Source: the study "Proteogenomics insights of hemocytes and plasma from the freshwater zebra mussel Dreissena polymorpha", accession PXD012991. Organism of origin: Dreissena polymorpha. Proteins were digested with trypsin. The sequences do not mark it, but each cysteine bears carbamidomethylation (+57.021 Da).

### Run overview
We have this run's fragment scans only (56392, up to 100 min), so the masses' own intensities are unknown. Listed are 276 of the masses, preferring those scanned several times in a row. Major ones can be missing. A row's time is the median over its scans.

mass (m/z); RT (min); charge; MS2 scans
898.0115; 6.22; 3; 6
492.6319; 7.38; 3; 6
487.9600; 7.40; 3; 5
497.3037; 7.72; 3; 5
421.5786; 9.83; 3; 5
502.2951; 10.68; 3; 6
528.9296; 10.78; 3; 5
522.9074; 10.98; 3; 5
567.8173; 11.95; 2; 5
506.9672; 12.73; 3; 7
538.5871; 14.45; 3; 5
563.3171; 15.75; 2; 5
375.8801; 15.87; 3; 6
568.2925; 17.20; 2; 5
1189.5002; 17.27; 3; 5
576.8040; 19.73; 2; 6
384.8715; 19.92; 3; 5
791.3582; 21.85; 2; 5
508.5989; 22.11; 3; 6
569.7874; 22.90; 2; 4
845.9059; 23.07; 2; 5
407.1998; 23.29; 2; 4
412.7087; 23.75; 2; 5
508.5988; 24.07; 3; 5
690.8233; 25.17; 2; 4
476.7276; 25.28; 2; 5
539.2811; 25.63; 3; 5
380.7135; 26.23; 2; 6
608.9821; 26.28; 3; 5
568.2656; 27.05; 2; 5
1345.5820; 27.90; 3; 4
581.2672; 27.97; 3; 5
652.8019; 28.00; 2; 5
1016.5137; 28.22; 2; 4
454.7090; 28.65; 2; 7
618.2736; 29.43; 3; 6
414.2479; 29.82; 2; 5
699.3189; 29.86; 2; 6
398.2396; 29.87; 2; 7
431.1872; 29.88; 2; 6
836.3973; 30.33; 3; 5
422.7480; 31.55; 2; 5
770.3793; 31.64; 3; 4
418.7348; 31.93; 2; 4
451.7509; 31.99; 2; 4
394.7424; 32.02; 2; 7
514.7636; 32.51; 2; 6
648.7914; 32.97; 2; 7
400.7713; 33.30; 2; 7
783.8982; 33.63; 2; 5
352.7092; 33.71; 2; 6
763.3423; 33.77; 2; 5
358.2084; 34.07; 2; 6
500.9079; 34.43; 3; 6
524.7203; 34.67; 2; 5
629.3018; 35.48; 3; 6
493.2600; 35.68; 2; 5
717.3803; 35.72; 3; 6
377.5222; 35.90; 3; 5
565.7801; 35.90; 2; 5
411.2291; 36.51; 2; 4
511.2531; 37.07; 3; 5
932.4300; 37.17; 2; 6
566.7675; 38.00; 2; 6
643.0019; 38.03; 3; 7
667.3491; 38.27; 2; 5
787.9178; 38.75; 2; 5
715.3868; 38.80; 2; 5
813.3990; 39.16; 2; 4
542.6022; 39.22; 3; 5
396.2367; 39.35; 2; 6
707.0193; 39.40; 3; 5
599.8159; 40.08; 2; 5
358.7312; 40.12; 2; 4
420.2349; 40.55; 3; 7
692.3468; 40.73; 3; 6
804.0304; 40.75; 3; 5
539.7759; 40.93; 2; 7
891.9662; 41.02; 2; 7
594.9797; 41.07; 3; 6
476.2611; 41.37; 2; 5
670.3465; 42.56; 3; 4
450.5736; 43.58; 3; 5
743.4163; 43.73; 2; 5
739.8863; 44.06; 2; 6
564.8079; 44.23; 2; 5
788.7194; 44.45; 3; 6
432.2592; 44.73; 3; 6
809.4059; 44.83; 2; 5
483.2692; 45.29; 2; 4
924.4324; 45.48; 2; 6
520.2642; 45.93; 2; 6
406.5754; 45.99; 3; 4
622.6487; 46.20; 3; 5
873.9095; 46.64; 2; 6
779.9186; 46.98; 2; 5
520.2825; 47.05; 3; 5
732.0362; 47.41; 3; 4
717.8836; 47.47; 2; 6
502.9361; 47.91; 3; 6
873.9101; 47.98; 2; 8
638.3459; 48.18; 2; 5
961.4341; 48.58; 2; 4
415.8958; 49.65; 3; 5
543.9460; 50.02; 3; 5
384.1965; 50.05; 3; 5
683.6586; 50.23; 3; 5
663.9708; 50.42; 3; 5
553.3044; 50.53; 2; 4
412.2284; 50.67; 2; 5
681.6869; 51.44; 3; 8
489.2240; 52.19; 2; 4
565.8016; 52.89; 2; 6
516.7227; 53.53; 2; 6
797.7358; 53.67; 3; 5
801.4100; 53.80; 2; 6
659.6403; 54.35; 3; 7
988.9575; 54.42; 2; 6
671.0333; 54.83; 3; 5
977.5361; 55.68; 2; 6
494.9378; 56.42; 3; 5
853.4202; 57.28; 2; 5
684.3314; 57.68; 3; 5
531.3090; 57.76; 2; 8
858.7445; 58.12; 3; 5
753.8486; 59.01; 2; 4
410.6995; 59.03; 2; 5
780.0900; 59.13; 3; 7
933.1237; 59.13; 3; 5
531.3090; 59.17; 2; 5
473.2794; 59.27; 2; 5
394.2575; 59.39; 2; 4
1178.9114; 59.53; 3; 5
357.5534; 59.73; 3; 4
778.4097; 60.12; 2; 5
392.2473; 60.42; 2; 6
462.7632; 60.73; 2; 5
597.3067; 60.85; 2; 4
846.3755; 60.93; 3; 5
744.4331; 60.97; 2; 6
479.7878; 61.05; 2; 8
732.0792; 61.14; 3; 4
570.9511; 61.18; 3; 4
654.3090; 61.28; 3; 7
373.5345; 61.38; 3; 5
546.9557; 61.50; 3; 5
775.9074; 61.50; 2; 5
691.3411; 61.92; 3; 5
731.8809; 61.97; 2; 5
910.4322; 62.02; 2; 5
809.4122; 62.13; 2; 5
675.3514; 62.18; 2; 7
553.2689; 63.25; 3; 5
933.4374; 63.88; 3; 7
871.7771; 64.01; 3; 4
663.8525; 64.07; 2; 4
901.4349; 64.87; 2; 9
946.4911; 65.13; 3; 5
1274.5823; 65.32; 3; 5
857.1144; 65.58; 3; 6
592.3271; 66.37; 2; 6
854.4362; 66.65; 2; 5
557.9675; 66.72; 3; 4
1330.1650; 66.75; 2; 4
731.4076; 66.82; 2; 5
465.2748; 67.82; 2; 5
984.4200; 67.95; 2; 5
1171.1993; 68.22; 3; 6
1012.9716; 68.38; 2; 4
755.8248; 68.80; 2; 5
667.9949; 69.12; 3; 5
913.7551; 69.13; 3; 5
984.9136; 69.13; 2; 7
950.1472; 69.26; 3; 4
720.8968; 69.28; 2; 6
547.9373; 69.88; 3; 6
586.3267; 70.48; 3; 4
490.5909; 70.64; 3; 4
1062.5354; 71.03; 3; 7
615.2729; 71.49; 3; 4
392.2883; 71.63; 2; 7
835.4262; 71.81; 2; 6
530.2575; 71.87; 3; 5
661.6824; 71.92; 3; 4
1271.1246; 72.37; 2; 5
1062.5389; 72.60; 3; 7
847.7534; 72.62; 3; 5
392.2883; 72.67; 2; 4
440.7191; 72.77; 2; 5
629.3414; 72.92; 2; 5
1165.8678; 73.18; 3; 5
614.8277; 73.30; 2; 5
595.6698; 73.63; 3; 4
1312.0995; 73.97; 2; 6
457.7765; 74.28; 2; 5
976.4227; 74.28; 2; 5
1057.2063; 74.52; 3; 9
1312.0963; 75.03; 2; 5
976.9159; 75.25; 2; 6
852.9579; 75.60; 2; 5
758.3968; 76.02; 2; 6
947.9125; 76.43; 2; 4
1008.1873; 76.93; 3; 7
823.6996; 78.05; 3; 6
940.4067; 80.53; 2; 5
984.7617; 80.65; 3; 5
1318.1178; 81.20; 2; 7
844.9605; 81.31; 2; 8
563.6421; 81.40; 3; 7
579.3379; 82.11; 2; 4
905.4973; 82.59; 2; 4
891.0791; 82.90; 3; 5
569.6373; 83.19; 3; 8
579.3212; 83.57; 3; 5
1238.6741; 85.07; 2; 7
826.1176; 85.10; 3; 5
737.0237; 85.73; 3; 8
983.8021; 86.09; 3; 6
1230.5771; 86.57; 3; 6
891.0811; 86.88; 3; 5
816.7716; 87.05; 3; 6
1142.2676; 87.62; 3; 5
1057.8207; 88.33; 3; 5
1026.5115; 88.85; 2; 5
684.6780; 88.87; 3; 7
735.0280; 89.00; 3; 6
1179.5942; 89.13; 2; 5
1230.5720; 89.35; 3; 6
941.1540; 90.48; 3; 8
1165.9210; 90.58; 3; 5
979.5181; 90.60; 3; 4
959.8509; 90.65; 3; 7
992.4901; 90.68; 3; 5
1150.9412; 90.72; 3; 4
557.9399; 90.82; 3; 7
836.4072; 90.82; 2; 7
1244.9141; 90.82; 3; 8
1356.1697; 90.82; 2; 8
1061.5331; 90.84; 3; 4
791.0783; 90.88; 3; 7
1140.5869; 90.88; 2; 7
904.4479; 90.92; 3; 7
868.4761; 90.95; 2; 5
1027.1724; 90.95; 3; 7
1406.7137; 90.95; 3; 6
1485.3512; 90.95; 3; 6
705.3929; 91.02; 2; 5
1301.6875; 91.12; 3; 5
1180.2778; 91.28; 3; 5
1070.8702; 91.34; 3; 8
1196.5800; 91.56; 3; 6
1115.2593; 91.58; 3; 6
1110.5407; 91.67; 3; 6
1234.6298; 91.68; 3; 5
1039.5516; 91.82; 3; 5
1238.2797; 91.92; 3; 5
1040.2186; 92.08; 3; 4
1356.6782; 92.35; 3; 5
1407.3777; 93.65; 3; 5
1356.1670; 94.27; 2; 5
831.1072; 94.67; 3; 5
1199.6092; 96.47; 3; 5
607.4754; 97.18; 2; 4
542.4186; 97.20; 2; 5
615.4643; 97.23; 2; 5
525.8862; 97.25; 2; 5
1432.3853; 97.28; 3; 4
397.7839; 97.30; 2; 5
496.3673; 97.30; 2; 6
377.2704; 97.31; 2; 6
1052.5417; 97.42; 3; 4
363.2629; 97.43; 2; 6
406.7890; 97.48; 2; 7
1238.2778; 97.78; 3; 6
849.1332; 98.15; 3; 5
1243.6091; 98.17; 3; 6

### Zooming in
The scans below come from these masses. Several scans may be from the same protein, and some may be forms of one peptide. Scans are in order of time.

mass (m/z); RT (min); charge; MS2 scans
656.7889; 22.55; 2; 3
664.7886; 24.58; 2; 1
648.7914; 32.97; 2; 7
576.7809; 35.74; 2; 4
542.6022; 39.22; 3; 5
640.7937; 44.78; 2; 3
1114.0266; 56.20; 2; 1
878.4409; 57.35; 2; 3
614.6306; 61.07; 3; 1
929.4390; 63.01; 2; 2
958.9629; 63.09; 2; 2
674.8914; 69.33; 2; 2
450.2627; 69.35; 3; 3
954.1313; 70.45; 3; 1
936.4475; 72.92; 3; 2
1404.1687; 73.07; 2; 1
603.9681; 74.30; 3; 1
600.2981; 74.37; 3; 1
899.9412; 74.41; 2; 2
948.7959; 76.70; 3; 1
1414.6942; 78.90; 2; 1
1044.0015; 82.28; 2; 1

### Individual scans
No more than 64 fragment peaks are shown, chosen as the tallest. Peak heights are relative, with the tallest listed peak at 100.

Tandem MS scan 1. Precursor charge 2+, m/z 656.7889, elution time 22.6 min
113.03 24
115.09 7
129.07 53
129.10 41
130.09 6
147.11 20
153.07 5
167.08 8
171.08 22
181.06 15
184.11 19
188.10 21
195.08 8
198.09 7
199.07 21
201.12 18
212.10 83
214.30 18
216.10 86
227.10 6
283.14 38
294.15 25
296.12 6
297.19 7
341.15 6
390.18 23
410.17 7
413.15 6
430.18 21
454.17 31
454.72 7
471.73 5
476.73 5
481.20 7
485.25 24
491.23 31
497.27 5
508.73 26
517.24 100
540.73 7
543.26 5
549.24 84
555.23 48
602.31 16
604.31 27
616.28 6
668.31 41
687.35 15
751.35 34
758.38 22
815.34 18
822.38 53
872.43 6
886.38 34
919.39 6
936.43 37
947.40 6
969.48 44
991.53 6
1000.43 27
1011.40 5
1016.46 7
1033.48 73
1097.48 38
Peak assignments: 129.10: y1-H2O+ | 130.09: y1-NH3+ | 147.11: y1+ | 188.10: a2+ | 198.09: b2-H2O+ | 199.07: b2-NH3+ | 216.10: b2+ | 283.14: internal PNA | 294.15: y2+ | 296.12: b3-NH3+ | 390.18: y3-CH4SO+ | 410.17: b4-NH3+ | 430.18: internal PNAM[+15.9949] | 454.17: y3+ | 481.20: b5-NH3+ | 491.23: y4-CH4SO+ | 517.24: y9-CH4SO++ | 540.73: y9-NH3++ | 543.26: internal PNAM[+15.9949]L | 549.24: y9++ | 555.23: y4+ | 604.31: y5-CH4SO+ | 668.31: y5+ | 751.35: y6-CH4SO+ | 815.34: y6+ | 822.38: y7-CH4SO+ | 886.38: y7+ | 936.43: y8-CH4SO+ | 1000.43: y8+ | 1033.48: y9-CH4SO+ | 1097.48: y9+
Putative IDs:
* TNPNAM[+15.9949]LTCM[+15.9949]K [99%]

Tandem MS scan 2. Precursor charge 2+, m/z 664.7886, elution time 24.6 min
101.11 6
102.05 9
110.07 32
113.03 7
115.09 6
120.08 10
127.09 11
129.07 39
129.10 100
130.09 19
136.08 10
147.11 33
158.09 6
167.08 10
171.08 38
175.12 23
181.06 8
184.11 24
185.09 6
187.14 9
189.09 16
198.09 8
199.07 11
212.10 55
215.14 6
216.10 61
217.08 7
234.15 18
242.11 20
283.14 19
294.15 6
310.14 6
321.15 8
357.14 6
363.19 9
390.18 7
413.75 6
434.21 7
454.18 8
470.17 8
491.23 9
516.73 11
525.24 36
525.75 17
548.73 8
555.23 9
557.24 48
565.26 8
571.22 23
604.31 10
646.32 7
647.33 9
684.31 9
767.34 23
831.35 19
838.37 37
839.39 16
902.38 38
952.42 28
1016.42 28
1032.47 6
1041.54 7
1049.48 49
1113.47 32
Compared with scan 1, the neutral mass is about 16.00 Da heavier. Recurring here: scan 1's b2+ and y1+. Shifted by that mass: scan 1's y2+ to 310.14, y3+ to 470.17, y4+ to 571.22, y5+ to 684.31, y6+ to 831.35.
Peak assignments: 101.11: K immonium | 129.10: y1-H2O+ | 130.09: y1-NH3+ | 147.11: y1+ | 198.09: b2-H2O+ | 199.07: b2-NH3+ | 216.10: b2+ | 283.14: internal PNA | 310.14: y2+ | 470.17: y3+ | 525.24: y9-CH4SO++ | 548.73: y9-NH3++ | 557.24: y9++ | 571.22: y4+ | 684.31: y5+ | 767.34: y6-CH4SO+ | 831.35: y6+ | 902.38: y7+ | 952.42: y8-CH4SO+ | 1016.42: y8+ | 1049.48: y9-CH4SO+ | 1113.47: y9+
Putative IDs:
* TNPNAM[+15.9949]LTCM[+31.9898]K [90%]

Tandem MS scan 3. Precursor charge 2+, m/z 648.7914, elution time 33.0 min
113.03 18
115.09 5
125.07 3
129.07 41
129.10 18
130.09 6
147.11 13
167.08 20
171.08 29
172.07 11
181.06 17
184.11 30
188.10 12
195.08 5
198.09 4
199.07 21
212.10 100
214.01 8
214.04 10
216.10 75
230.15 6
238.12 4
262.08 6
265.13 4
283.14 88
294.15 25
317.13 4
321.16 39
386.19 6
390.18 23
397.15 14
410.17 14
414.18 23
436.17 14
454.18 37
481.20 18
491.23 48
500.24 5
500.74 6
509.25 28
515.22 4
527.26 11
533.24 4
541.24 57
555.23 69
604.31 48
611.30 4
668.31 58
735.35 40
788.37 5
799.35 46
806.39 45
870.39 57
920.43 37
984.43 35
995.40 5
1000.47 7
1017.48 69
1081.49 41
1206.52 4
Relative to scan 1, the neutral mass is about 16.00 Da lighter. Recurring here: scan 1's b2+, y1+, y2+, y3+, y4+ and y5+. Moved by the same mass, divided by the ion's charge: scan 1's y6+ to 799.35, y7+ to 870.39, y8+ to 984.43, y9+ to 1081.49, y9++ to 541.24.
Peak assignments: 129.10: y1-H2O+ | 130.09: y1-NH3+ | 147.11: y1+ | 188.10: a2+ | 198.09: b2-H2O+ | 199.07: b2-NH3+ | 216.10: b2+ | 230.15: y2-CH4SO+ | 283.14: internal PNA | 294.15: y2+ | 317.13: internal NAM | 390.18: y3-CH4SO+ | 410.17: b4-NH3+ | 414.18: internal PNAM | 454.18: y3+ | 481.20: b5-NH3+ | 491.23: y4-CH4SO+ | 509.25: y9-CH4SO++ | 527.26: internal PNAML | 541.24: y9++ | 555.23: y4+ | 604.31: y5-CH4SO+ | 668.31: y5+ | 735.35: y6-CH4SO+ | 799.35: y6+ | 806.39: y7-CH4SO+ | 870.39: y7+ | 920.43: y8-CH4SO+ | 984.43: y8+ | 1017.48: y9-CH4SO+ | 1081.49: y9+
Putative IDs:
* TNPNAMLTCM[+15.9949]K [99%]

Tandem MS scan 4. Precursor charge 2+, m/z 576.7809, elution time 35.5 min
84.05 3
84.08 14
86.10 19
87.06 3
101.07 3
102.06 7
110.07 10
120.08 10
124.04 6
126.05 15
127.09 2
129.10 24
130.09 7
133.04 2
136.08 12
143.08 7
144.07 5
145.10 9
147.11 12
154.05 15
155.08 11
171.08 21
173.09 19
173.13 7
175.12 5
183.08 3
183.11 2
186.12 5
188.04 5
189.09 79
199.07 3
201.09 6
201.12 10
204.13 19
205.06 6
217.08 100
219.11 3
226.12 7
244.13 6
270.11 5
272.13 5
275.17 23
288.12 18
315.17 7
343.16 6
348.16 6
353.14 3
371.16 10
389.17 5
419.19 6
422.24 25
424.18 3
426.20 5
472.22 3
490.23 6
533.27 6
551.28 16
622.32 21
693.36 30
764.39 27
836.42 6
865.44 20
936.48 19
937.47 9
Peak assignments: 84.05: E-H2O immonium | 84.08: K-NH3 immonium | 102.06: E immonium | 120.08: F immonium | 129.10: y1-H2O+ | 130.09: y1-NH3+ | 143.08: internal AA | 145.10: internal AT-CO | 147.11: y1+ | 155.08: internal AT-H2O | 173.09: internal AT | 183.08: internal EA-H2O | 186.12: y2-H2O+ | 189.09: a2+ | 199.07: b2-H2O+ | 201.09: internal EA | 204.13: y2+ | 217.08: b2+ | 219.11: internal FA | 226.12: internal ATA-H2O | 244.13: internal ATA | 270.11: b3-H2O+ | 272.13: internal AAE | 275.17: y3+ | 288.12: b3+ | 315.17: internal ATAA | 343.16: internal AAAE | 348.16: internal AEF | 371.16: b4-H2O+ | 389.17: b4+ | 419.19: internal AAEF | 422.24: y4+ | 551.28: y5+ | 622.32: y6+ | 693.36: y7+ | 764.39: y8+ | 865.44: y9+ | 936.48: y10+
Putative IDs:
* SEATAAAEFAGK [99%]

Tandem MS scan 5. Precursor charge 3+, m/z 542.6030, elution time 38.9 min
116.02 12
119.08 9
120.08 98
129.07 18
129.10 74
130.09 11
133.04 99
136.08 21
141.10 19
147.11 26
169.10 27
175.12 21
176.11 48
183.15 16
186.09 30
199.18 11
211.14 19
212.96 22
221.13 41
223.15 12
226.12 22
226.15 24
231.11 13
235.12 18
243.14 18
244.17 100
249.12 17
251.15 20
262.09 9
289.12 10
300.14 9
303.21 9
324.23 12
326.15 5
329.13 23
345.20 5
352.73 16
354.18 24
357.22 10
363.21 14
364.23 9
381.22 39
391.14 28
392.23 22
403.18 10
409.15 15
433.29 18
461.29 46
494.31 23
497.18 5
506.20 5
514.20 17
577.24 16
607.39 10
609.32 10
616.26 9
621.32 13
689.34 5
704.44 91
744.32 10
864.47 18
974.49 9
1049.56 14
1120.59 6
Peak assignments: 120.08: F immonium | 129.07: internal AG | 129.10: y1-H2O+ | 130.09: y1-NH3+ | 133.04: C(cam) immonium | 141.10: internal PA-CO | 147.11: y1+ | 169.10: internal PA | 183.15: internal PI-CO | 186.09: internal GQ | 211.14: internal PI | 221.13: a2+ | 223.15: internal IH-CO | 226.12: internal PAG | 226.15: y2-H2O+ | 231.11: b2-H2O+ | 235.12: internal HP | 244.17: y2+ | 249.12: b2+ | 251.15: internal IH | 262.09: internal TC | 324.23: internal PII | 329.13: internal CPA | 352.73: y6++ | 354.18: internal PAGQ | 363.21: y3-H2O+ | 364.23: internal IIH | 381.22: y3+ | 391.14: b3-H2O+ | 409.15: b3+ | 461.29: internal PIIH | 494.31: y4+ | 506.20: b4+ | 577.24: b5+ | 607.39: y5+ | 609.32: y11++ | 616.26: b6-H2O+ | 689.34: y12++ | 704.44: y6+ | 744.32: b7-H2O+ | 864.47: y7+ | 1049.56: y9+ | 1120.59: y10+
Putative IDs:
* FTCPAGQCPIIHPK [99%]

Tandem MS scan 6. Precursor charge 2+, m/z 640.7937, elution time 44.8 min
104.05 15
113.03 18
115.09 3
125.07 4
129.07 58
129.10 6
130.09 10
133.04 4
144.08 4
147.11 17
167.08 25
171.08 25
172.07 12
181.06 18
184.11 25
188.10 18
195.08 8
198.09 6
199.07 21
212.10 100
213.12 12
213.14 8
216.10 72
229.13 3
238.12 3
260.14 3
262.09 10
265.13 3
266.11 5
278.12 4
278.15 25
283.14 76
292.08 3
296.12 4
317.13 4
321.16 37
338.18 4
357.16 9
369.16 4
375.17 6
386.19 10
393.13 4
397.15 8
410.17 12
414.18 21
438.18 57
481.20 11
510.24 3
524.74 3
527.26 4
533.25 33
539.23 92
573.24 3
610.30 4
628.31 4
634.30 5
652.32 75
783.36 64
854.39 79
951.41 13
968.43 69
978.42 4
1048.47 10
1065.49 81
Compared with scan 3, the neutral mass is about 16.00 Da lighter. Recurring here: that scan's b2+ and y1+. Shifted by that mass: that scan's y2+ to 278.15, y3+ to 438.18, y4+ to 539.23, y5+ to 652.32, y6+ to 783.36.
Peak assignments: 104.05: M immonium | 129.10: y1-H2O+ | 130.09: y1-NH3+ | 133.04: C(cam) immonium | 147.11: y1+ | 184.11: internal NP-CO | 188.10: a2+ | 198.09: b2-H2O+ | 199.07: b2-NH3+ | 212.10: internal NP | 216.10: b2+ | 260.14: y2-H2O+ | 262.09: internal TC | 278.15: y2+ | 283.14: internal PNA | 292.08: internal CM | 296.12: b3-NH3+ | 317.13: internal NAM | 357.16: internal LTC-H2O | 375.17: internal LTC | 393.13: internal TCM | 410.17: b4-NH3+ | 414.18: internal PNAM | 438.18: y3+ | 481.20: b5-NH3+ | 524.74: y9-NH3++ | 527.26: internal PNAML | 533.25: y9++ | 539.23: y4+ | 628.31: internal PNAMLT | 634.30: y5-H2O+ | 652.32: y5+ | 783.36: y6+ | 854.39: y7+ | 951.41: y8-NH3+ | 968.43: y8+ | 1048.47: y9-NH3+ | 1065.49: y9+
Putative IDs:
* TNPNAMLTCMK [99%]

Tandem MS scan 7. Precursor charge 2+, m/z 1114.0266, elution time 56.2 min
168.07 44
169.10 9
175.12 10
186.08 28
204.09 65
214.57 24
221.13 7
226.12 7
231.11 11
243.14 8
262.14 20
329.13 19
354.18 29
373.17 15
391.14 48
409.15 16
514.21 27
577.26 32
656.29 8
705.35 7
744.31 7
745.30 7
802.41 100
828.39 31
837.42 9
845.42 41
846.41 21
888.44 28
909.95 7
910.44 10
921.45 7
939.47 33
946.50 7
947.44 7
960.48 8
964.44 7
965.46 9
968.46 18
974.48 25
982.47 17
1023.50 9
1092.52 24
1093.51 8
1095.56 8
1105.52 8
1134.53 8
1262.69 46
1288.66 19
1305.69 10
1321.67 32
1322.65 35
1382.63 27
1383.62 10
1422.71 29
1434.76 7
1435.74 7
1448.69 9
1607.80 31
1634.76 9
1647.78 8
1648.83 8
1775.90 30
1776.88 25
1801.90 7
Peak assignments: nothing assigned
Putative IDs: unidentified

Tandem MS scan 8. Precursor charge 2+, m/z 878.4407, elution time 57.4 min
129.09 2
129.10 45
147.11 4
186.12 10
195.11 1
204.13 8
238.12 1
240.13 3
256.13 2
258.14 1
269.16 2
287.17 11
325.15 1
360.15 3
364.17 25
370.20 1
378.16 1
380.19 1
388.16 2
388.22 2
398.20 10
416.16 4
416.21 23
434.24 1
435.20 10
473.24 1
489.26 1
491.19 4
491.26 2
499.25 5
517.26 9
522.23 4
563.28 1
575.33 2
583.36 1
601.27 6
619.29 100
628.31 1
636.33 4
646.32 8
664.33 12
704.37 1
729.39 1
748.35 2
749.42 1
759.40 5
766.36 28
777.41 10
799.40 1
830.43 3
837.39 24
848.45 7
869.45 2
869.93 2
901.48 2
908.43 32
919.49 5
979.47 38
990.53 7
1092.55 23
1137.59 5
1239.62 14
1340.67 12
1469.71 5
Peak assignments: 129.10: y1-H2O+ | 147.11: y1+ | 186.12: y2-H2O+ | 204.13: y2+ | 238.12: internal PSA-H2O | 240.13: internal KE-H2O | 256.13: internal PSA | 258.14: internal KE | 269.16: b3-H2O+ | 287.17: b3+ | 360.15: internal ETF-H2O | 364.17: y3+ | 378.16: internal ETF | 388.22: a4+ | 398.20: b4-H2O+ | 416.16: internal PSAC | 416.21: b4+ | 435.20: y4+ | 499.25: b5-H2O+ | 517.26: b5+ | 522.23: y5+ | 601.27: y6-H2O+ | 619.29: y6+ | 636.33: a6+ | 646.32: b6-H2O+ | 664.33: b6+ | 748.35: y7-H2O+ | 749.42: a7+ | 759.40: b7-H2O+ | 766.36: y7+ | 777.41: b7+ | 799.40: y15++ | 830.43: b8-H2O+ | 837.39: y8+ | 848.45: b8+ | 869.93: prec-NH3++ | 901.48: b9-H2O+ | 908.43: y9+ | 919.49: b9+ | 979.47: y10+ | 990.53: b10+ | 1092.55: y11+ | 1137.59: b11+ | 1239.62: y12+ | 1340.67: y13+ | 1469.71: y14+
Putative IDs:
* TGKETFLAAAFPSACGK [99%]

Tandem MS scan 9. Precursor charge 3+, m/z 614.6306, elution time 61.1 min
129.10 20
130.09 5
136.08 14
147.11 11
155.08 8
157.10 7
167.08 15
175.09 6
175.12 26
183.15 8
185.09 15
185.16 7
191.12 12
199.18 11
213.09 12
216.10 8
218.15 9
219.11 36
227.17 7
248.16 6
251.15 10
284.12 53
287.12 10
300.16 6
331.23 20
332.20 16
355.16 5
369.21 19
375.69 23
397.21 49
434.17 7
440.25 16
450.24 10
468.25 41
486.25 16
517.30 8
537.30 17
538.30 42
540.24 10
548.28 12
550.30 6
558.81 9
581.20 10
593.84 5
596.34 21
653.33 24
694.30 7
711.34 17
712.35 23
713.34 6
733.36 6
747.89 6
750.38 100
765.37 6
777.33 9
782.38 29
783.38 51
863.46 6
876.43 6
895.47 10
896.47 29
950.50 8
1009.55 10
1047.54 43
Peak assignments: 136.08: Y immonium | 175.12: y1+ | 216.10: b2+ | 375.69: y6++ | 434.17: b4+ | 538.30: y4+ | 581.20: b5+ | 653.33: y5+ | 733.36: y6-NH3+ | 750.38: y6+ | 777.33: b7-H2O+ | 863.46: y7+ | 950.50: y8+ | 1047.54: y9+
Putative IDs:
* TNM[+15.9949]AM[+15.9949]LTPSIPDYTVR [99%]

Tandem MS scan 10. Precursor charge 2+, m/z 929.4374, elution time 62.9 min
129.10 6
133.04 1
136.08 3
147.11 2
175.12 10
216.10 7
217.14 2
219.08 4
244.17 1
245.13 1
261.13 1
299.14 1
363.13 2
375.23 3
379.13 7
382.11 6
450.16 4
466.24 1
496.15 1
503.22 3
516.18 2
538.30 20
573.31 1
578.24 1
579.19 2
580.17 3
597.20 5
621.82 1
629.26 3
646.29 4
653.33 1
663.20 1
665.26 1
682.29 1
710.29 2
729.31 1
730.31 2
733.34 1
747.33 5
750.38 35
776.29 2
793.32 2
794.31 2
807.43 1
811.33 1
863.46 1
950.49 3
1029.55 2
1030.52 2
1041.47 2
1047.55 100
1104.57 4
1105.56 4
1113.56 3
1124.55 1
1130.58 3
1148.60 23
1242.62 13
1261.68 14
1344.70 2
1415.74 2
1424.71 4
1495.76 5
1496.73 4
Compared with scan 9, the neutral mass is about 15.99 Da heavier. Shared peaks include scan 9's b2+, y1+, y4+, y5+, y6+, y7+, y8+ and y9+. Moved by the same mass: scan 9's b5+ to 597.20.
Peak assignments: 136.08: Y immonium | 175.12: y1+ | 216.10: b2+ | 219.08: internal M[+15.9949]A | 299.14: b3-CH4SO+ | 363.13: b3+ | 375.23: y3+ | 382.11: internal M[+15.9949]AM[+31.9898] | 496.15: internal NM[+15.9949]AM[+31.9898] | 538.30: y4+ | 579.19: b5-H2O+ | 580.17: b5-NH3+ | 597.20: b5+ | 646.29: b6-CH4SO+ | 653.33: y5+ | 682.29: a6+ | 710.29: b6+ | 733.34: y6-NH3+ | 747.33: b7-CH4SO+ | 750.38: y6+ | 793.32: b7-H2O+ | 794.31: b7-NH3+ | 811.33: b7+ | 863.46: y7+ | 950.49: y8+ | 1030.52: y9-NH3+ | 1047.55: y9+ | 1130.58: y10-H2O+ | 1148.60: y10+ | 1261.68: y11+ | 1424.71: y12+
Putative IDs:
* TNM[+15.9949]AM[+31.9898]LTPSIPDYTVR [90%]

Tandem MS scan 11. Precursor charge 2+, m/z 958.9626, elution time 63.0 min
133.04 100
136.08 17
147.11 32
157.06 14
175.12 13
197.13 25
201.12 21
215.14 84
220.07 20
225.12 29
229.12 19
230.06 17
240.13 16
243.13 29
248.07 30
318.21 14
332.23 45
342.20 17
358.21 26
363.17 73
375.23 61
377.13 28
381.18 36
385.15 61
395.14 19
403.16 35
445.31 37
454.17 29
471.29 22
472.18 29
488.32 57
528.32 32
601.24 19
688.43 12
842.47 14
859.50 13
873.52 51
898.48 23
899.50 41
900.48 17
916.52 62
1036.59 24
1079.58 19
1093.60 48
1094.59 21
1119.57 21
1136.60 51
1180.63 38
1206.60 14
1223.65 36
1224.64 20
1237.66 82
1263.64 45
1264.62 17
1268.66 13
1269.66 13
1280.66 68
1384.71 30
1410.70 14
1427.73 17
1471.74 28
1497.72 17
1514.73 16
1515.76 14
Peak assignments: 133.04: C(cam) immonium | 136.08: Y immonium | 147.11: y1+ | 201.12: internal SI | 215.14: a2+ | 220.07: internal CS-CO | 225.12: b2-H2O+ | 230.06: internal CS-H2O | 243.13: b2+ | 248.07: internal CS | 318.21: y2+ | 358.21: y3-NH3+ | 375.23: y3+ | 377.13: internal CSF-H2O | 385.15: b3-H2O+ | 395.14: internal CSF | 403.16: b3+ | 471.29: y4-NH3+ | 472.18: b4-H2O+ | 488.32: y4+ | 688.43: y6+ | 842.47: y8-NH3+ | 859.50: y8+ | 899.50: y9-NH3+ | 916.52: y9+ | 1079.58: y10+ | 1119.57: y11-NH3+ | 1136.60: y11+ | 1206.60: y12-NH3+ | 1223.65: y12+ | 1263.64: y13-NH3+ | 1280.66: y13+ | 1410.70: y14-NH3+ | 1427.73: y14+ | 1497.72: y15-NH3+
Putative IDs:
* EICSFGSGYGGNSILGK[+43.0058]K [85%]
* EICSFGSGYGGNSLLGK[+43.0058]K [5%]
Leucine and isoleucine cannot be told apart here.

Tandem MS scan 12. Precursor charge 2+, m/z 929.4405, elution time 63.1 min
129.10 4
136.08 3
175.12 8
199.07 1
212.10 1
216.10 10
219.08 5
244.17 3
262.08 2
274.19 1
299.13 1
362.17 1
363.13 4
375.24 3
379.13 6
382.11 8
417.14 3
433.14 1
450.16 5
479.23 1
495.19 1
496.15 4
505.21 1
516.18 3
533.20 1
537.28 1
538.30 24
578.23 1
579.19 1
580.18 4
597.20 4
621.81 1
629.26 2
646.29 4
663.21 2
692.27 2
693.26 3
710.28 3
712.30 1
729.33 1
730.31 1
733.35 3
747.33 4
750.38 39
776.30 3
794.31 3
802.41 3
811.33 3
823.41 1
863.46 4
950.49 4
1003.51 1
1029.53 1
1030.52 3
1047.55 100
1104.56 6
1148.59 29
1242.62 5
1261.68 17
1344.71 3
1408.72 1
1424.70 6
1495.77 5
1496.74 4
The same precursor as scan 10 and at about the same time. Recurring here: that scan's y4+, y6+, y7+, y8+, y9+, y10+, y11+ and y12+.
Peak assignments: 136.08: Y immonium | 175.12: y1+ | 199.07: b2-NH3+ | 216.10: b2+ | 219.08: internal M[+15.9949]A | 262.08: internal NM[+15.9949] | 274.19: y2+ | 299.13: b3-CH4SO+ | 363.13: b3+ | 375.24: y3+ | 382.11: internal M[+15.9949]AM[+31.9898] | 417.14: b4-NH3+ | 495.19: internal M[+15.9949]AM[+31.9898]L | 533.20: b5-CH4SO+ | 538.30: y4+ | 579.19: b5-H2O+ | 580.18: b5-NH3+ | 597.20: b5+ | 646.29: b6-CH4SO+ | 693.26: b6-NH3+ | 710.28: b6+ | 733.35: y6-NH3+ | 747.33: b7-CH4SO+ | 750.38: y6+ | 811.33: b7+ | 863.46: y7+ | 950.49: y8+ | 1029.53: y9-H2O+ | 1030.52: y9-NH3+ | 1047.55: y9+ | 1148.59: y10+ | 1261.68: y11+ | 1424.70: y12+
Putative IDs:
* TNM[+15.9949]AM[+31.9898]LTPSIPDYTVR [90%]

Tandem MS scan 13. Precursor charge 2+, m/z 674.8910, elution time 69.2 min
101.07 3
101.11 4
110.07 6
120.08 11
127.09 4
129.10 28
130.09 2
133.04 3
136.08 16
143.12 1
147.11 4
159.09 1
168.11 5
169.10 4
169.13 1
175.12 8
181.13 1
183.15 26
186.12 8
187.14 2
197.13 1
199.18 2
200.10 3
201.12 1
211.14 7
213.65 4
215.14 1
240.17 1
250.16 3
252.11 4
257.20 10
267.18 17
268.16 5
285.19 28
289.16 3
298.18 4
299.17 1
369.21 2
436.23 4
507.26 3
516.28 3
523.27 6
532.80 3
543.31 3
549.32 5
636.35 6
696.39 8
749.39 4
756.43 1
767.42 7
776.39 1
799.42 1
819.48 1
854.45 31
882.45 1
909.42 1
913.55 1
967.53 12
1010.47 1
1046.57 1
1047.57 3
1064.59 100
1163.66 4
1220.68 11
Peak assignments: 101.11: a1+ | 120.08: F immonium | 168.11: b2-H2O+ | 169.10: b2-NH3+ | 169.13: internal VP-CO | 175.12: y1+ | 183.15: internal PI-CO | 186.12: b2+ | 197.13: internal VP | 201.12: internal IS | 211.14: internal PI | 257.20: a3+ | 267.18: b3-H2O+ | 268.16: b3-NH3+ | 285.19: b3+ | 289.16: y3+ | 298.18: internal PIS | 369.21: internal PISA | 436.23: y4+ | 516.28: internal PISAF | 532.80: y10++ | 549.32: y5+ | 696.39: y6+ | 767.42: y7+ | 854.45: y8+ | 913.55: b9+ | 967.53: y9+ | 1046.57: y10-H2O+ | 1047.57: y10-NH3+ | 1064.59: y10+ | 1163.66: y11+ | 1220.68: y12+
Putative IDs:
* KGVPISAFIFGGR [99%]

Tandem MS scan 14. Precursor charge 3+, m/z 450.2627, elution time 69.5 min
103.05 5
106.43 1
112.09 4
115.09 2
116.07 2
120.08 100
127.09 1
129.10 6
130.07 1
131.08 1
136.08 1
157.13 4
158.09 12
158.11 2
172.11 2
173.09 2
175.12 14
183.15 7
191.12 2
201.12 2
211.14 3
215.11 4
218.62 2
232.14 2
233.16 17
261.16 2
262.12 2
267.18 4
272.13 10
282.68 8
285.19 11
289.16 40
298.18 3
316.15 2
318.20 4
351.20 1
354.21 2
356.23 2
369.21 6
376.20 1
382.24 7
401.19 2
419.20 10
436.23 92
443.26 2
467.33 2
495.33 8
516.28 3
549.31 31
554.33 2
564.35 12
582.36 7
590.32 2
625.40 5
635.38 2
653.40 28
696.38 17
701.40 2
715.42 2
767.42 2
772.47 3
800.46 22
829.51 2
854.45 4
The same neutral mass as scan 13, at another charge and at about the same time. Recurring here: that scan's b3+, y1+, y3+, y4+, y5+, y6+, y7+ and y8+.
Peak assignments: 112.09: R-NH3 immonium | 120.08: F immonium | 158.09: y1-NH3+ | 175.12: y1+ | 183.15: internal PI-CO | 201.12: internal IS | 211.14: internal PI | 215.11: y2-NH3+ | 218.62: y4++ | 232.14: y2+ | 233.16: internal FI-CO | 261.16: internal FI | 262.12: internal FGG | 267.18: b3-H2O+ | 272.13: y3-NH3+ | 282.68: b6-H2O++ | 285.19: b3+ | 289.16: y3+ | 298.18: internal PIS | 318.20: b7-H2O++ | 369.21: internal PISA | 382.24: b4+ | 419.20: y4-NH3+ | 436.23: y4+ | 467.33: a5+ | 495.33: b5+ | 516.28: internal PISAF | 549.31: y5+ | 564.35: b6-H2O+ | 582.36: b6+ | 625.40: a7+ | 635.38: b7-H2O+ | 653.40: b7+ | 696.38: y6+ | 767.42: y7+ | 772.47: a8+ | 800.46: b8+ | 854.45: y8+
Putative IDs:
* KGVPISAFIFGGR [99%]

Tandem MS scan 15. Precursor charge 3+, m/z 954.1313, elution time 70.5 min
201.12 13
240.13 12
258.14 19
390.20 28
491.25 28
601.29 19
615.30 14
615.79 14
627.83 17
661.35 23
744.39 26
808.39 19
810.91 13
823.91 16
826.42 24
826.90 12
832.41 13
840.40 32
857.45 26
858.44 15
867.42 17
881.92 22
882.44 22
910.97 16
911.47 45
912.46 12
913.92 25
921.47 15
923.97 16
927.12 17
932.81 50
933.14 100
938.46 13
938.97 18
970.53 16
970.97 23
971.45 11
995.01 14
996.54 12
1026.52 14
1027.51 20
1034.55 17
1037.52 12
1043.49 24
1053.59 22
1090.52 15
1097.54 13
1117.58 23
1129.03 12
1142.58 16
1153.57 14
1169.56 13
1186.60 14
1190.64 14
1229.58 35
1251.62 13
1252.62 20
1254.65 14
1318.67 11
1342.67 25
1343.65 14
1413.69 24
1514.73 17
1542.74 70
Peak assignments: 258.14: y2-H2O+ | 390.20: y3+ | 491.25: y4+ | 615.30: b11++ | 615.79: b11++ iso1 | 661.35: y6+ | 744.39: y7-CH4SO+ | 808.39: y7+ | 840.40: b15++ | 913.92: b16++ | 921.47: y8+ | 932.81: prec-CH4SO+++ | 933.14: prec-CH4SO+++ iso1 | 1034.55: y9+ | 1043.49: b10+ | 1129.03: b20++ | 1229.58: b11+ | 1254.65: y11-CH4SO+ | 1318.67: y11+ | 1342.67: b12+ | 1413.69: b13+ | 1514.73: a14+ | 1542.74: b14+
Putative IDs:
* IAGCIARDEGWLAEHM[+15.9949]LIM[+15.9949]GLTNEK [99%]

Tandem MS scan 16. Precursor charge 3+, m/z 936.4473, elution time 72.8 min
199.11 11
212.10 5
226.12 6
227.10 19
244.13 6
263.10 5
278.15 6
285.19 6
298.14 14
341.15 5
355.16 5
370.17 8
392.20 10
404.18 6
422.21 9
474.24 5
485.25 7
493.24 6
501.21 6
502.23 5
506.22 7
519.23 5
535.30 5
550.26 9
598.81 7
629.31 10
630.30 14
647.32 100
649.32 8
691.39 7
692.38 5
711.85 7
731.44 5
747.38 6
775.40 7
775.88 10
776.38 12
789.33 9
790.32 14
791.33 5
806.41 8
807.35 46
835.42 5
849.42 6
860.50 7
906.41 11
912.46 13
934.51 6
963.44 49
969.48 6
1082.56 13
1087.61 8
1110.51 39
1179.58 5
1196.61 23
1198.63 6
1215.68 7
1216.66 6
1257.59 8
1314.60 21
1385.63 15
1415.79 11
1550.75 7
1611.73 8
Peak assignments: 199.11: internal PE-CO | 212.10: internal NP | 227.10: internal PE | 244.13: internal DK | 263.10: b2+ | 278.15: y2+ | 298.14: internal PEA | 341.15: internal NPE | 355.16: internal PEAG | 370.17: internal PGTN | 392.20: y3+ | 404.18: y7++ | 422.21: internal HGIN | 485.25: b9++ | 493.24: y4+ | 501.21: internal PGTNM | 502.23: internal PEAGF | 506.22: b4+ | 550.26: y5+ | 598.81: b11++ | 629.31: y6-H2O+ | 630.30: y6-NH3+ | 647.32: y6+ | 711.85: b13++ | 775.40: b7+ | 775.88: b15++ | 776.38: b15++ iso1 | 789.33: y7-H2O+ | 790.32: y7-NH3+ | 807.35: y7+ | 849.42: b16++ | 906.41: y8+ | 912.46: b8+ | 963.44: y9+ | 969.48: b9+ | 1082.56: b10+ | 1110.51: y10+ | 1179.58: b11-NH3+ | 1196.61: b11+ | 1257.59: y11+ | 1314.60: y12+ | 1385.63: y13+ | 1550.75: b15+ | 1611.73: y15+
Putative IDs:
* FDKDGVLHGINPEAGFFGVCPGTNMK [99%]

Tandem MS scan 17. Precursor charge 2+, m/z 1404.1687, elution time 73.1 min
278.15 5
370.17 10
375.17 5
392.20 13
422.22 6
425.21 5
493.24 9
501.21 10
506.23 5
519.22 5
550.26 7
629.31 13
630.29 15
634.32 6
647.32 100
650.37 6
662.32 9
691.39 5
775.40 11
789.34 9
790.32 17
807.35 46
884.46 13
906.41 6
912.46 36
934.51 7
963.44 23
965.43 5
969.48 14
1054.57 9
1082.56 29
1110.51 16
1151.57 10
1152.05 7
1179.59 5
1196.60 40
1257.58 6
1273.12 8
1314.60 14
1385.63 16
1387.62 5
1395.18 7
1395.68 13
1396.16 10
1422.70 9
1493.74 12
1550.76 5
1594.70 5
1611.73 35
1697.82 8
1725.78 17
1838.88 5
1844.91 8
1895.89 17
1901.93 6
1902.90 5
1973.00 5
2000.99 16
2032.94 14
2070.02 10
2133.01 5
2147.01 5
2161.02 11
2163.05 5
The same neutral mass as scan 16, in a different charge state and at about the same time. The peaks in common include that scan's y7+, y8+, y9+, y10+, y11+, y12+, y13+ and y15+.
Peak assignments: 278.15: y2+ | 370.17: internal PGTN | 375.17: y3-NH3+ | 392.20: y3+ | 493.24: y4+ | 501.21: internal PGTNM | 506.23: b4+ | 550.26: y5+ | 629.31: y6-H2O+ | 630.29: y6-NH3+ | 634.32: a6+ | 647.32: y6+ | 662.32: b6+ | 775.40: b7+ | 789.34: y7-H2O+ | 790.32: y7-NH3+ | 807.35: y7+ | 884.46: a8+ | 906.41: y8+ | 912.46: b8+ | 963.44: y9+ | 969.48: b9+ | 1054.57: a10+ | 1082.56: b10+ | 1110.51: y10+ | 1151.57: y22++ | 1179.59: b11-NH3+ | 1196.60: b11+ | 1257.58: y11+ | 1273.12: y24++ | 1314.60: y12+ | 1385.63: y13+ | 1422.70: b13+ | 1493.74: b14+ | 1550.76: b15+ | 1594.70: y15-NH3+ | 1611.73: y15+ | 1697.82: b16+ | 1725.78: y16+ | 1844.91: b17+ | 1895.89: y18+ | 1901.93: b18+ | 1973.00: a19+ | 2000.99: b19+ | 2032.94: y19+ | 2133.01: a20+ | 2161.02: b20+
Putative IDs:
* FDKDGVLHGINPEAGFFGVCPGTNMK [99%]

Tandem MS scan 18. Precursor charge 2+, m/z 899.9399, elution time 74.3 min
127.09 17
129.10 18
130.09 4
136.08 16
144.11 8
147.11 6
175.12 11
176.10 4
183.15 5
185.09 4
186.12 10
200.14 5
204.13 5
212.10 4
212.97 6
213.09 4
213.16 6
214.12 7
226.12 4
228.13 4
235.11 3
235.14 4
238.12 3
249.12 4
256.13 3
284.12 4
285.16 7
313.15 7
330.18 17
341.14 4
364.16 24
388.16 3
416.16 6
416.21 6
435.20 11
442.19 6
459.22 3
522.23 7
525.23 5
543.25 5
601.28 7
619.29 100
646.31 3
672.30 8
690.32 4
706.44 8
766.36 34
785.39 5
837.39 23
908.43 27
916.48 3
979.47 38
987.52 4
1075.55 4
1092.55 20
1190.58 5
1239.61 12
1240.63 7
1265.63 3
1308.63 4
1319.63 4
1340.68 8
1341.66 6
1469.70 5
Against scan 8, this peptide measures about 43.00 Da heavier. Recurring here: scan 8's y7+, y8+, y9+, y10+, y11+, y12+, y13+ and y14+. Shifted by that mass: scan 8's b3+ to 330.18, b4+ to 459.22.
Peak assignments: 129.10: y1-H2O+ | 130.09: y1-NH3+ | 147.11: y1+ | 185.09: internal PS | 186.12: y2-H2O+ | 204.13: y2+ | 214.12: internal AAA | 238.12: internal PSA-H2O | 249.12: internal TF | 256.13: internal PSA | 313.15: b3-NH3+ | 330.18: b3+ | 364.16: y3+ | 435.20: y4+ | 442.19: b4-NH3+ | 459.22: b4+ | 522.23: y5+ | 601.28: y6-H2O+ | 619.29: y6+ | 690.32: b6-NH3+ | 766.36: y7+ | 837.39: y8+ | 908.43: y9+ | 979.47: y10+ | 1092.55: y11+ | 1239.61: y12+ | 1340.68: y13+ | 1469.70: y14+
Putative IDs:
* TGK[+43.0058]ETFLAAAFPSACGK [90%]

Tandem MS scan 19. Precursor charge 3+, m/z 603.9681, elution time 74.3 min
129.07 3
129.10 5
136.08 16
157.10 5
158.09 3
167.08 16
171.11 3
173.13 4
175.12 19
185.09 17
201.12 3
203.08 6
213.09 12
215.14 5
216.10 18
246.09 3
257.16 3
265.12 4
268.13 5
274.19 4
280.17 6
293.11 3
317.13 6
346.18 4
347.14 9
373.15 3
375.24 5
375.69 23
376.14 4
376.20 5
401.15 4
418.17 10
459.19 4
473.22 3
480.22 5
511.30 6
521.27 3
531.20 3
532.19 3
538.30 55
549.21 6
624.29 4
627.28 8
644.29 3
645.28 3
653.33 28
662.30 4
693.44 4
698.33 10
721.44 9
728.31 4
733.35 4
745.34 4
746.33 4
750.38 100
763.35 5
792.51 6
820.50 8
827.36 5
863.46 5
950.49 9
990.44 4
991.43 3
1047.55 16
Compared with scan 9, this peptide measures about 31.99 Da lighter. Recurring here: scan 9's y1+, y4+, y5+, y6+, y6++, y7+, y8+ and y9+. Shifted by that mass: that scan's b5+ to 549.21.
Peak assignments: 136.08: Y immonium | 157.10: internal PS-CO | 158.09: y1-NH3+ | 167.08: internal PS-H2O | 173.13: internal SI-CO | 175.12: y1+ | 185.09: internal PS | 201.12: internal SI | 203.08: internal MA | 213.09: internal PD | 215.14: internal LT | 216.10: b2+ | 246.09: internal NM | 257.16: y2-NH3+ | 265.12: internal YT | 274.19: y2+ | 317.13: internal NMA | 346.18: internal MLT | 347.14: b3+ | 375.24: y3+ | 375.69: y6++ | 401.15: b4-NH3+ | 418.17: b4+ | 521.27: y4-NH3+ | 531.20: b5-H2O+ | 532.19: b5-NH3+ | 538.30: y4+ | 549.21: b5+ | 644.29: b6-H2O+ | 645.28: b6-NH3+ | 653.33: y5+ | 662.30: b6+ | 733.35: y6-NH3+ | 745.34: b7-H2O+ | 746.33: b7-NH3+ | 750.38: y6+ | 763.35: b7+ | 863.46: y7+ | 950.49: y8+ | 1047.55: y9+
Putative IDs:
* TNMAMLTPSIPDYTVR [99%]

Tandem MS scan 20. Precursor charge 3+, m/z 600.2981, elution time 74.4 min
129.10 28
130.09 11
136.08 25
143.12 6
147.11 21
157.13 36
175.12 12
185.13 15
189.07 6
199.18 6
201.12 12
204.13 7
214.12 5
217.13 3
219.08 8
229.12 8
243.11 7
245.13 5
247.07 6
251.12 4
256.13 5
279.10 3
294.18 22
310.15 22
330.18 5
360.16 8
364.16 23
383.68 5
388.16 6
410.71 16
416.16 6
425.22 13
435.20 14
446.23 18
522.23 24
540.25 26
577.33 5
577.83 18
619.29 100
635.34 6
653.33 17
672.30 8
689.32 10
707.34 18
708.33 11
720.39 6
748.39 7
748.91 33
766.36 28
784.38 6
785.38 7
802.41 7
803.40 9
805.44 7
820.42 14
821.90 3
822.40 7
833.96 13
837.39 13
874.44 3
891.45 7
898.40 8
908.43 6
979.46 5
Same neutral mass as scan 18, in a different charge state and at about the same time. Shared peaks include that scan's y3+, y4+, y5+, y6+, y7+, y8+, y9+ and y10+.
Peak assignments: 129.10: y1-H2O+ | 130.09: y1-NH3+ | 147.11: y1+ | 157.13: internal LA-CO | 185.13: internal LA | 204.13: y2+ | 214.12: internal AAA | 217.13: internal FP-CO | 245.13: internal FP | 256.13: internal PSA | 310.15: y6++ | 330.18: b3+ | 364.16: y3+ | 383.68: y7++ | 410.71: b7++ | 416.16: internal PSAC | 435.20: y4+ | 446.23: b8++ | 522.23: y5+ | 619.29: y6+ | 689.32: b6-H2O+ | 707.34: b6+ | 766.36: y7+ | 802.41: b7-H2O+ | 803.40: b7-NH3+ | 820.42: b7+ | 837.39: y8+ | 874.44: b8-NH3+ | 891.45: b8+ | 908.43: y9+ | 979.46: y10+
Putative IDs:
* TGK[+43.0058]ETFLAAAFPSACGK [75%]
* [+43.0058]-TGKETFLAAAFPSACGK [15%]
Localization is not certain.

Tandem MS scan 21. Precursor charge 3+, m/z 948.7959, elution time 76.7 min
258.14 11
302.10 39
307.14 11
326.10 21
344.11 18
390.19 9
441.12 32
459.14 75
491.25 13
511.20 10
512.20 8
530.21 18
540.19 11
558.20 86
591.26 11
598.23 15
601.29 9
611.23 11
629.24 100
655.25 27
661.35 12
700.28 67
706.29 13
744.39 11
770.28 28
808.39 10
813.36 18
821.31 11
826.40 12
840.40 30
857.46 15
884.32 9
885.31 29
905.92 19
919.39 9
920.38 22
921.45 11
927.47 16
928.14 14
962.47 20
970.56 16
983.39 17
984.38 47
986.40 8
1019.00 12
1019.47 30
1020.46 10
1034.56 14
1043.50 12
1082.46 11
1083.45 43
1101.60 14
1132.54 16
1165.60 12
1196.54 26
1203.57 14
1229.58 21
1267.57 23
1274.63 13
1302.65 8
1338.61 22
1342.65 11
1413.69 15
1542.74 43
Against scan 15, this peptide measures about 16.01 Da lighter. The peaks in common include scan 15's b13+, b14+, b15++, y3+, y4+, y6+, y7+ and y9+. Moved by the same mass, divided by the ion's charge: scan 15's b16++ to 905.92, y11+ to 1302.65.
Peak assignments: 258.14: y2-H2O+ | 302.10: internal DEG | 390.19: y3+ | 491.25: y4+ | 661.35: y6+ | 744.39: y7-CH4SO+ | 808.39: y7+ | 840.40: b15++ | 905.92: b16++ | 927.47: prec-CH4SO+++ | 962.47: b17++ | 970.56: y9-CH4SO+ | 1019.00: b18++ | 1034.56: y9+ | 1043.50: b10+ | 1101.60: y10-CH4SO+ | 1165.60: y10+ | 1229.58: b11+ | 1302.65: y11+ | 1342.65: b12+ | 1413.69: b13+ | 1542.74: b14+
Putative IDs:
* IAGCIARDEGWLAEHMLIM[+15.9949]GLTNEK [99%]

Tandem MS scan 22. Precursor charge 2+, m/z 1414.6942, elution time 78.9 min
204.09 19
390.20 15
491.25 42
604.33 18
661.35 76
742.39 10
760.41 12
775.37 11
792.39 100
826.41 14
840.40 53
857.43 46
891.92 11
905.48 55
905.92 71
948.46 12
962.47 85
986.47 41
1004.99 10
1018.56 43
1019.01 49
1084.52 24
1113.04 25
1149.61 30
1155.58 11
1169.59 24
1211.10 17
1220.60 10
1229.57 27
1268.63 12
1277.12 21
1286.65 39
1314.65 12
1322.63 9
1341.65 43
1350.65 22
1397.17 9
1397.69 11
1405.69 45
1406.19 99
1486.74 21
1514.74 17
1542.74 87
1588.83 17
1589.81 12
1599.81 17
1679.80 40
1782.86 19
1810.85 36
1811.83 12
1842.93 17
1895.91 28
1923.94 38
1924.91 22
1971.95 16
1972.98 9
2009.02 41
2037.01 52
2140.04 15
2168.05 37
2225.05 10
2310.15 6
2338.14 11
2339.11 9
Against scan 21, the neutral mass is about 15.99 Da lighter. The peaks in common include scan 21's b14+, b15++, b16++, b17++, b18++, y3+, y4+ and y6+. Moved by the same mass: that scan's y7+ to 792.39, y9+ to 1018.56, y10+ to 1149.61, y11+ to 1286.65.
Peak assignments: 390.20: y3+ | 491.25: y4+ | 604.33: y5+ | 661.35: y6+ | 742.39: b7+ | 775.37: y7-NH3+ | 792.39: y7+ | 840.40: b15++ | 857.43: b8+ | 905.48: y8+ | 905.92: b16++ | 962.47: b17++ | 986.47: b9+ | 1018.56: y9+ | 1019.01: b18++ | 1084.52: b19++ | 1113.04: b20++ | 1149.61: y10+ | 1169.59: b21++ | 1211.10: b22-H2O++ | 1229.57: b11+ | 1268.63: y11-H2O+ | 1277.12: b23++ | 1286.65: y11+ | 1322.63: y23++ | 1341.65: b24++ | 1397.69: y12-H2O+ | 1405.69: prec-H2O++ | 1406.19: prec-NH3++ | 1486.74: y13+ | 1514.74: a14+ | 1542.74: b14+ | 1599.81: y14+ | 1679.80: b15+ | 1810.85: b16+ | 1842.93: y16+ | 1923.94: b17+ | 1971.95: y17+ | 2009.02: a18+ | 2037.01: b18+ | 2140.04: a19+ | 2168.05: b19+ | 2225.05: b20+ | 2310.15: a21+ | 2338.14: b21+
Putative IDs:
* IAGCIARDEGWLAEHMLIMGLTNEK [99%]

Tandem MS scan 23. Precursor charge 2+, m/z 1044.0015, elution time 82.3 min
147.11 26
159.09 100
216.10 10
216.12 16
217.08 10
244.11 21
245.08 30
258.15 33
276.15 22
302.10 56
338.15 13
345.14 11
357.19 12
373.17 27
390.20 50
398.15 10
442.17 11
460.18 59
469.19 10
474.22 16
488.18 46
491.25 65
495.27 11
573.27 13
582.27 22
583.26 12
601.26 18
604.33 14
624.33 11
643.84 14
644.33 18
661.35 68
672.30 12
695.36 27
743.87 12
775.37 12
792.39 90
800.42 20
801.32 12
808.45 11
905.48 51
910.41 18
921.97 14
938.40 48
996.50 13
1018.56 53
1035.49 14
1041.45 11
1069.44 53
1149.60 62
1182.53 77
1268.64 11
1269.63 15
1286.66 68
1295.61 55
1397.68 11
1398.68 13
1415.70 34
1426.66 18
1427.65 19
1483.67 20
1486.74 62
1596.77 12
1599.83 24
Against scan 22, the neutral mass is about 741.39 Da lighter. Shared peaks include that scan's y6+, y7+, y8+, y9+, y10+, y11+, y13+ and y14+. Moved by the same mass: that scan's b11+ to 488.18 (b4+ here), b15+ to 938.40 (b8+ here), b17+ to 1182.53 (b10+ here), b18+ to 1295.61 (b11+ here), b19+ to 1426.66 (b12+ here).
Peak assignments: 147.11: y1+ | 159.09: W immonium | 216.10: internal TN | 217.08: a2+ | 245.08: b2+ | 258.15: y2-H2O+ | 276.15: y2+ | 302.10: b3+ | 338.15: internal AEH | 345.14: internal TNE | 357.19: internal GWL | 373.17: y3-NH3+ | 390.20: y3+ | 398.15: internal EHM | 460.18: a4+ | 469.19: internal AEHM | 474.22: y4-NH3+ | 488.18: b4+ | 491.25: y4+ | 495.27: internal HMLI | 573.27: a5+ | 601.26: b5+ | 604.33: y5+ | 643.84: y11++ | 644.33: y6-NH3+ | 661.35: y6+ | 672.30: b6+ | 743.87: y13++ | 775.37: y7-NH3+ | 792.39: y7+ | 800.42: y14++ | 905.48: y8+ | 910.41: a8+ | 921.97: y16++ | 938.40: b8+ | 1018.56: y9+ | 1035.49: prec-NH3++ | 1041.45: a9+ | 1069.44: b9+ | 1149.60: y10+ | 1182.53: b10+ | 1268.64: y11-H2O+ | 1269.63: y11-NH3+ | 1286.66: y11+ | 1295.61: b11+ | 1397.68: y12-H2O+ | 1398.68: y12-NH3+ | 1415.70: y12+ | 1426.66: b12+ | 1483.67: b13+ | 1486.74: y13+ | 1599.83: y14+
Putative IDs:
* DEGWLAEHMLIMGLTNEK [99%]

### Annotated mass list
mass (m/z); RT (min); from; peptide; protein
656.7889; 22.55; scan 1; TNPNAM[+15.9949]LTCM[+15.9949]K; phosphoenolpyruvate carboxykinase (GTP) (A0A9D4E6I1)
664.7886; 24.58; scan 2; TNPNAM[+15.9949]LTCM[+31.9898]K; phosphoenolpyruvate carboxykinase (GTP) (A0A9D4E6I1)
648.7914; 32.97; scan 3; TNPNAMLTCM[+15.9949]K; phosphoenolpyruvate carboxykinase (GTP) (A0A9D4E6I1)
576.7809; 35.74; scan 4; SEATAAAEFAGK; phosphoenolpyruvate carboxykinase (GTP) (A0A9D4E6I1)
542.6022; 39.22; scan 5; FTCPAGQCPIIHPK; phosphoenolpyruvate carboxykinase (GTP) (A0A9D4E6I1)
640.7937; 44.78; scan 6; TNPNAMLTCMK; phosphoenolpyruvate carboxykinase (GTP) (A0A9D4E6I1)
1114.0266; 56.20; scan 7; no label; -
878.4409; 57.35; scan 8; TGKETFLAAAFPSACGK; phosphoenolpyruvate carboxykinase (GTP) (A0A9D4E6I1)
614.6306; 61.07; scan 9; TNM[+15.9949]AM[+15.9949]LTPSIPDYTVR; phosphoenolpyruvate carboxykinase (GTP) (A0A9D4E6I1)
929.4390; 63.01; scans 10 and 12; TNM[+15.9949]AM[+31.9898]LTPSIPDYTVR; phosphoenolpyruvate carboxykinase (GTP) (A0A9D4E6I1)
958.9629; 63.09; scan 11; EICSFGSGYGGNSILGK[+43.0058]K; phosphoenolpyruvate carboxykinase (GTP) (A0A9D4E6I1)
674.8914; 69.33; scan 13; KGVPISAFIFGGR; phosphoenolpyruvate carboxykinase (GTP) (A0A9D4E6I1)
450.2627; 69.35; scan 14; KGVPISAFIFGGR; phosphoenolpyruvate carboxykinase (GTP) (A0A9D4E6I1)
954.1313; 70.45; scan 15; IAGCIARDEGWLAEHM[+15.9949]LIM[+15.9949]GLTNEK; phosphoenolpyruvate carboxykinase (GTP) (A0A9D4E6I1)
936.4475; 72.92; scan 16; FDKDGVLHGINPEAGFFGVCPGTNMK; phosphoenolpyruvate carboxykinase (GTP) (A0A9D4E6I1)
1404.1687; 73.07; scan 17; FDKDGVLHGINPEAGFFGVCPGTNMK; phosphoenolpyruvate carboxykinase (GTP) (A0A9D4E6I1)
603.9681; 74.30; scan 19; TNMAMLTPSIPDYTVR; phosphoenolpyruvate carboxykinase (GTP) (A0A9D4E6I1)
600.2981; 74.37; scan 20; TGK[+43.0058]ETFLAAAFPSACGK (site uncertain); phosphoenolpyruvate carboxykinase (GTP) (A0A9D4E6I1)
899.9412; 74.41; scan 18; TGK[+43.0058]ETFLAAAFPSACGK; phosphoenolpyruvate carboxykinase (GTP) (A0A9D4E6I1)
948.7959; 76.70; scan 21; IAGCIARDEGWLAEHMLIM[+15.9949]GLTNEK; phosphoenolpyruvate carboxykinase (GTP) (A0A9D4E6I1)
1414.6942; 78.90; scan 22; IAGCIARDEGWLAEHMLIMGLTNEK; phosphoenolpyruvate carboxykinase (GTP) (A0A9D4E6I1)
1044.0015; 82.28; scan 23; DEGWLAEHMLIMGLTNEK; phosphoenolpyruvate carboxykinase (GTP) (A0A9D4E6I1)

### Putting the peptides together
- Scans 1, 2, 3, 4, 5, 6, 8, 9, 10, 11, 12, 13, 14, 15, 16, 17, 18, 19, 20, 21, 22 and 23: 10 peptides of phosphoenolpyruvate carboxykinase (GTP) (DPMN_174514, A0A9D4E6I1). These scans cover residues 247-264, 270-327, 338-374, 427-440, 445-457 and 483-494 of its 650 residues.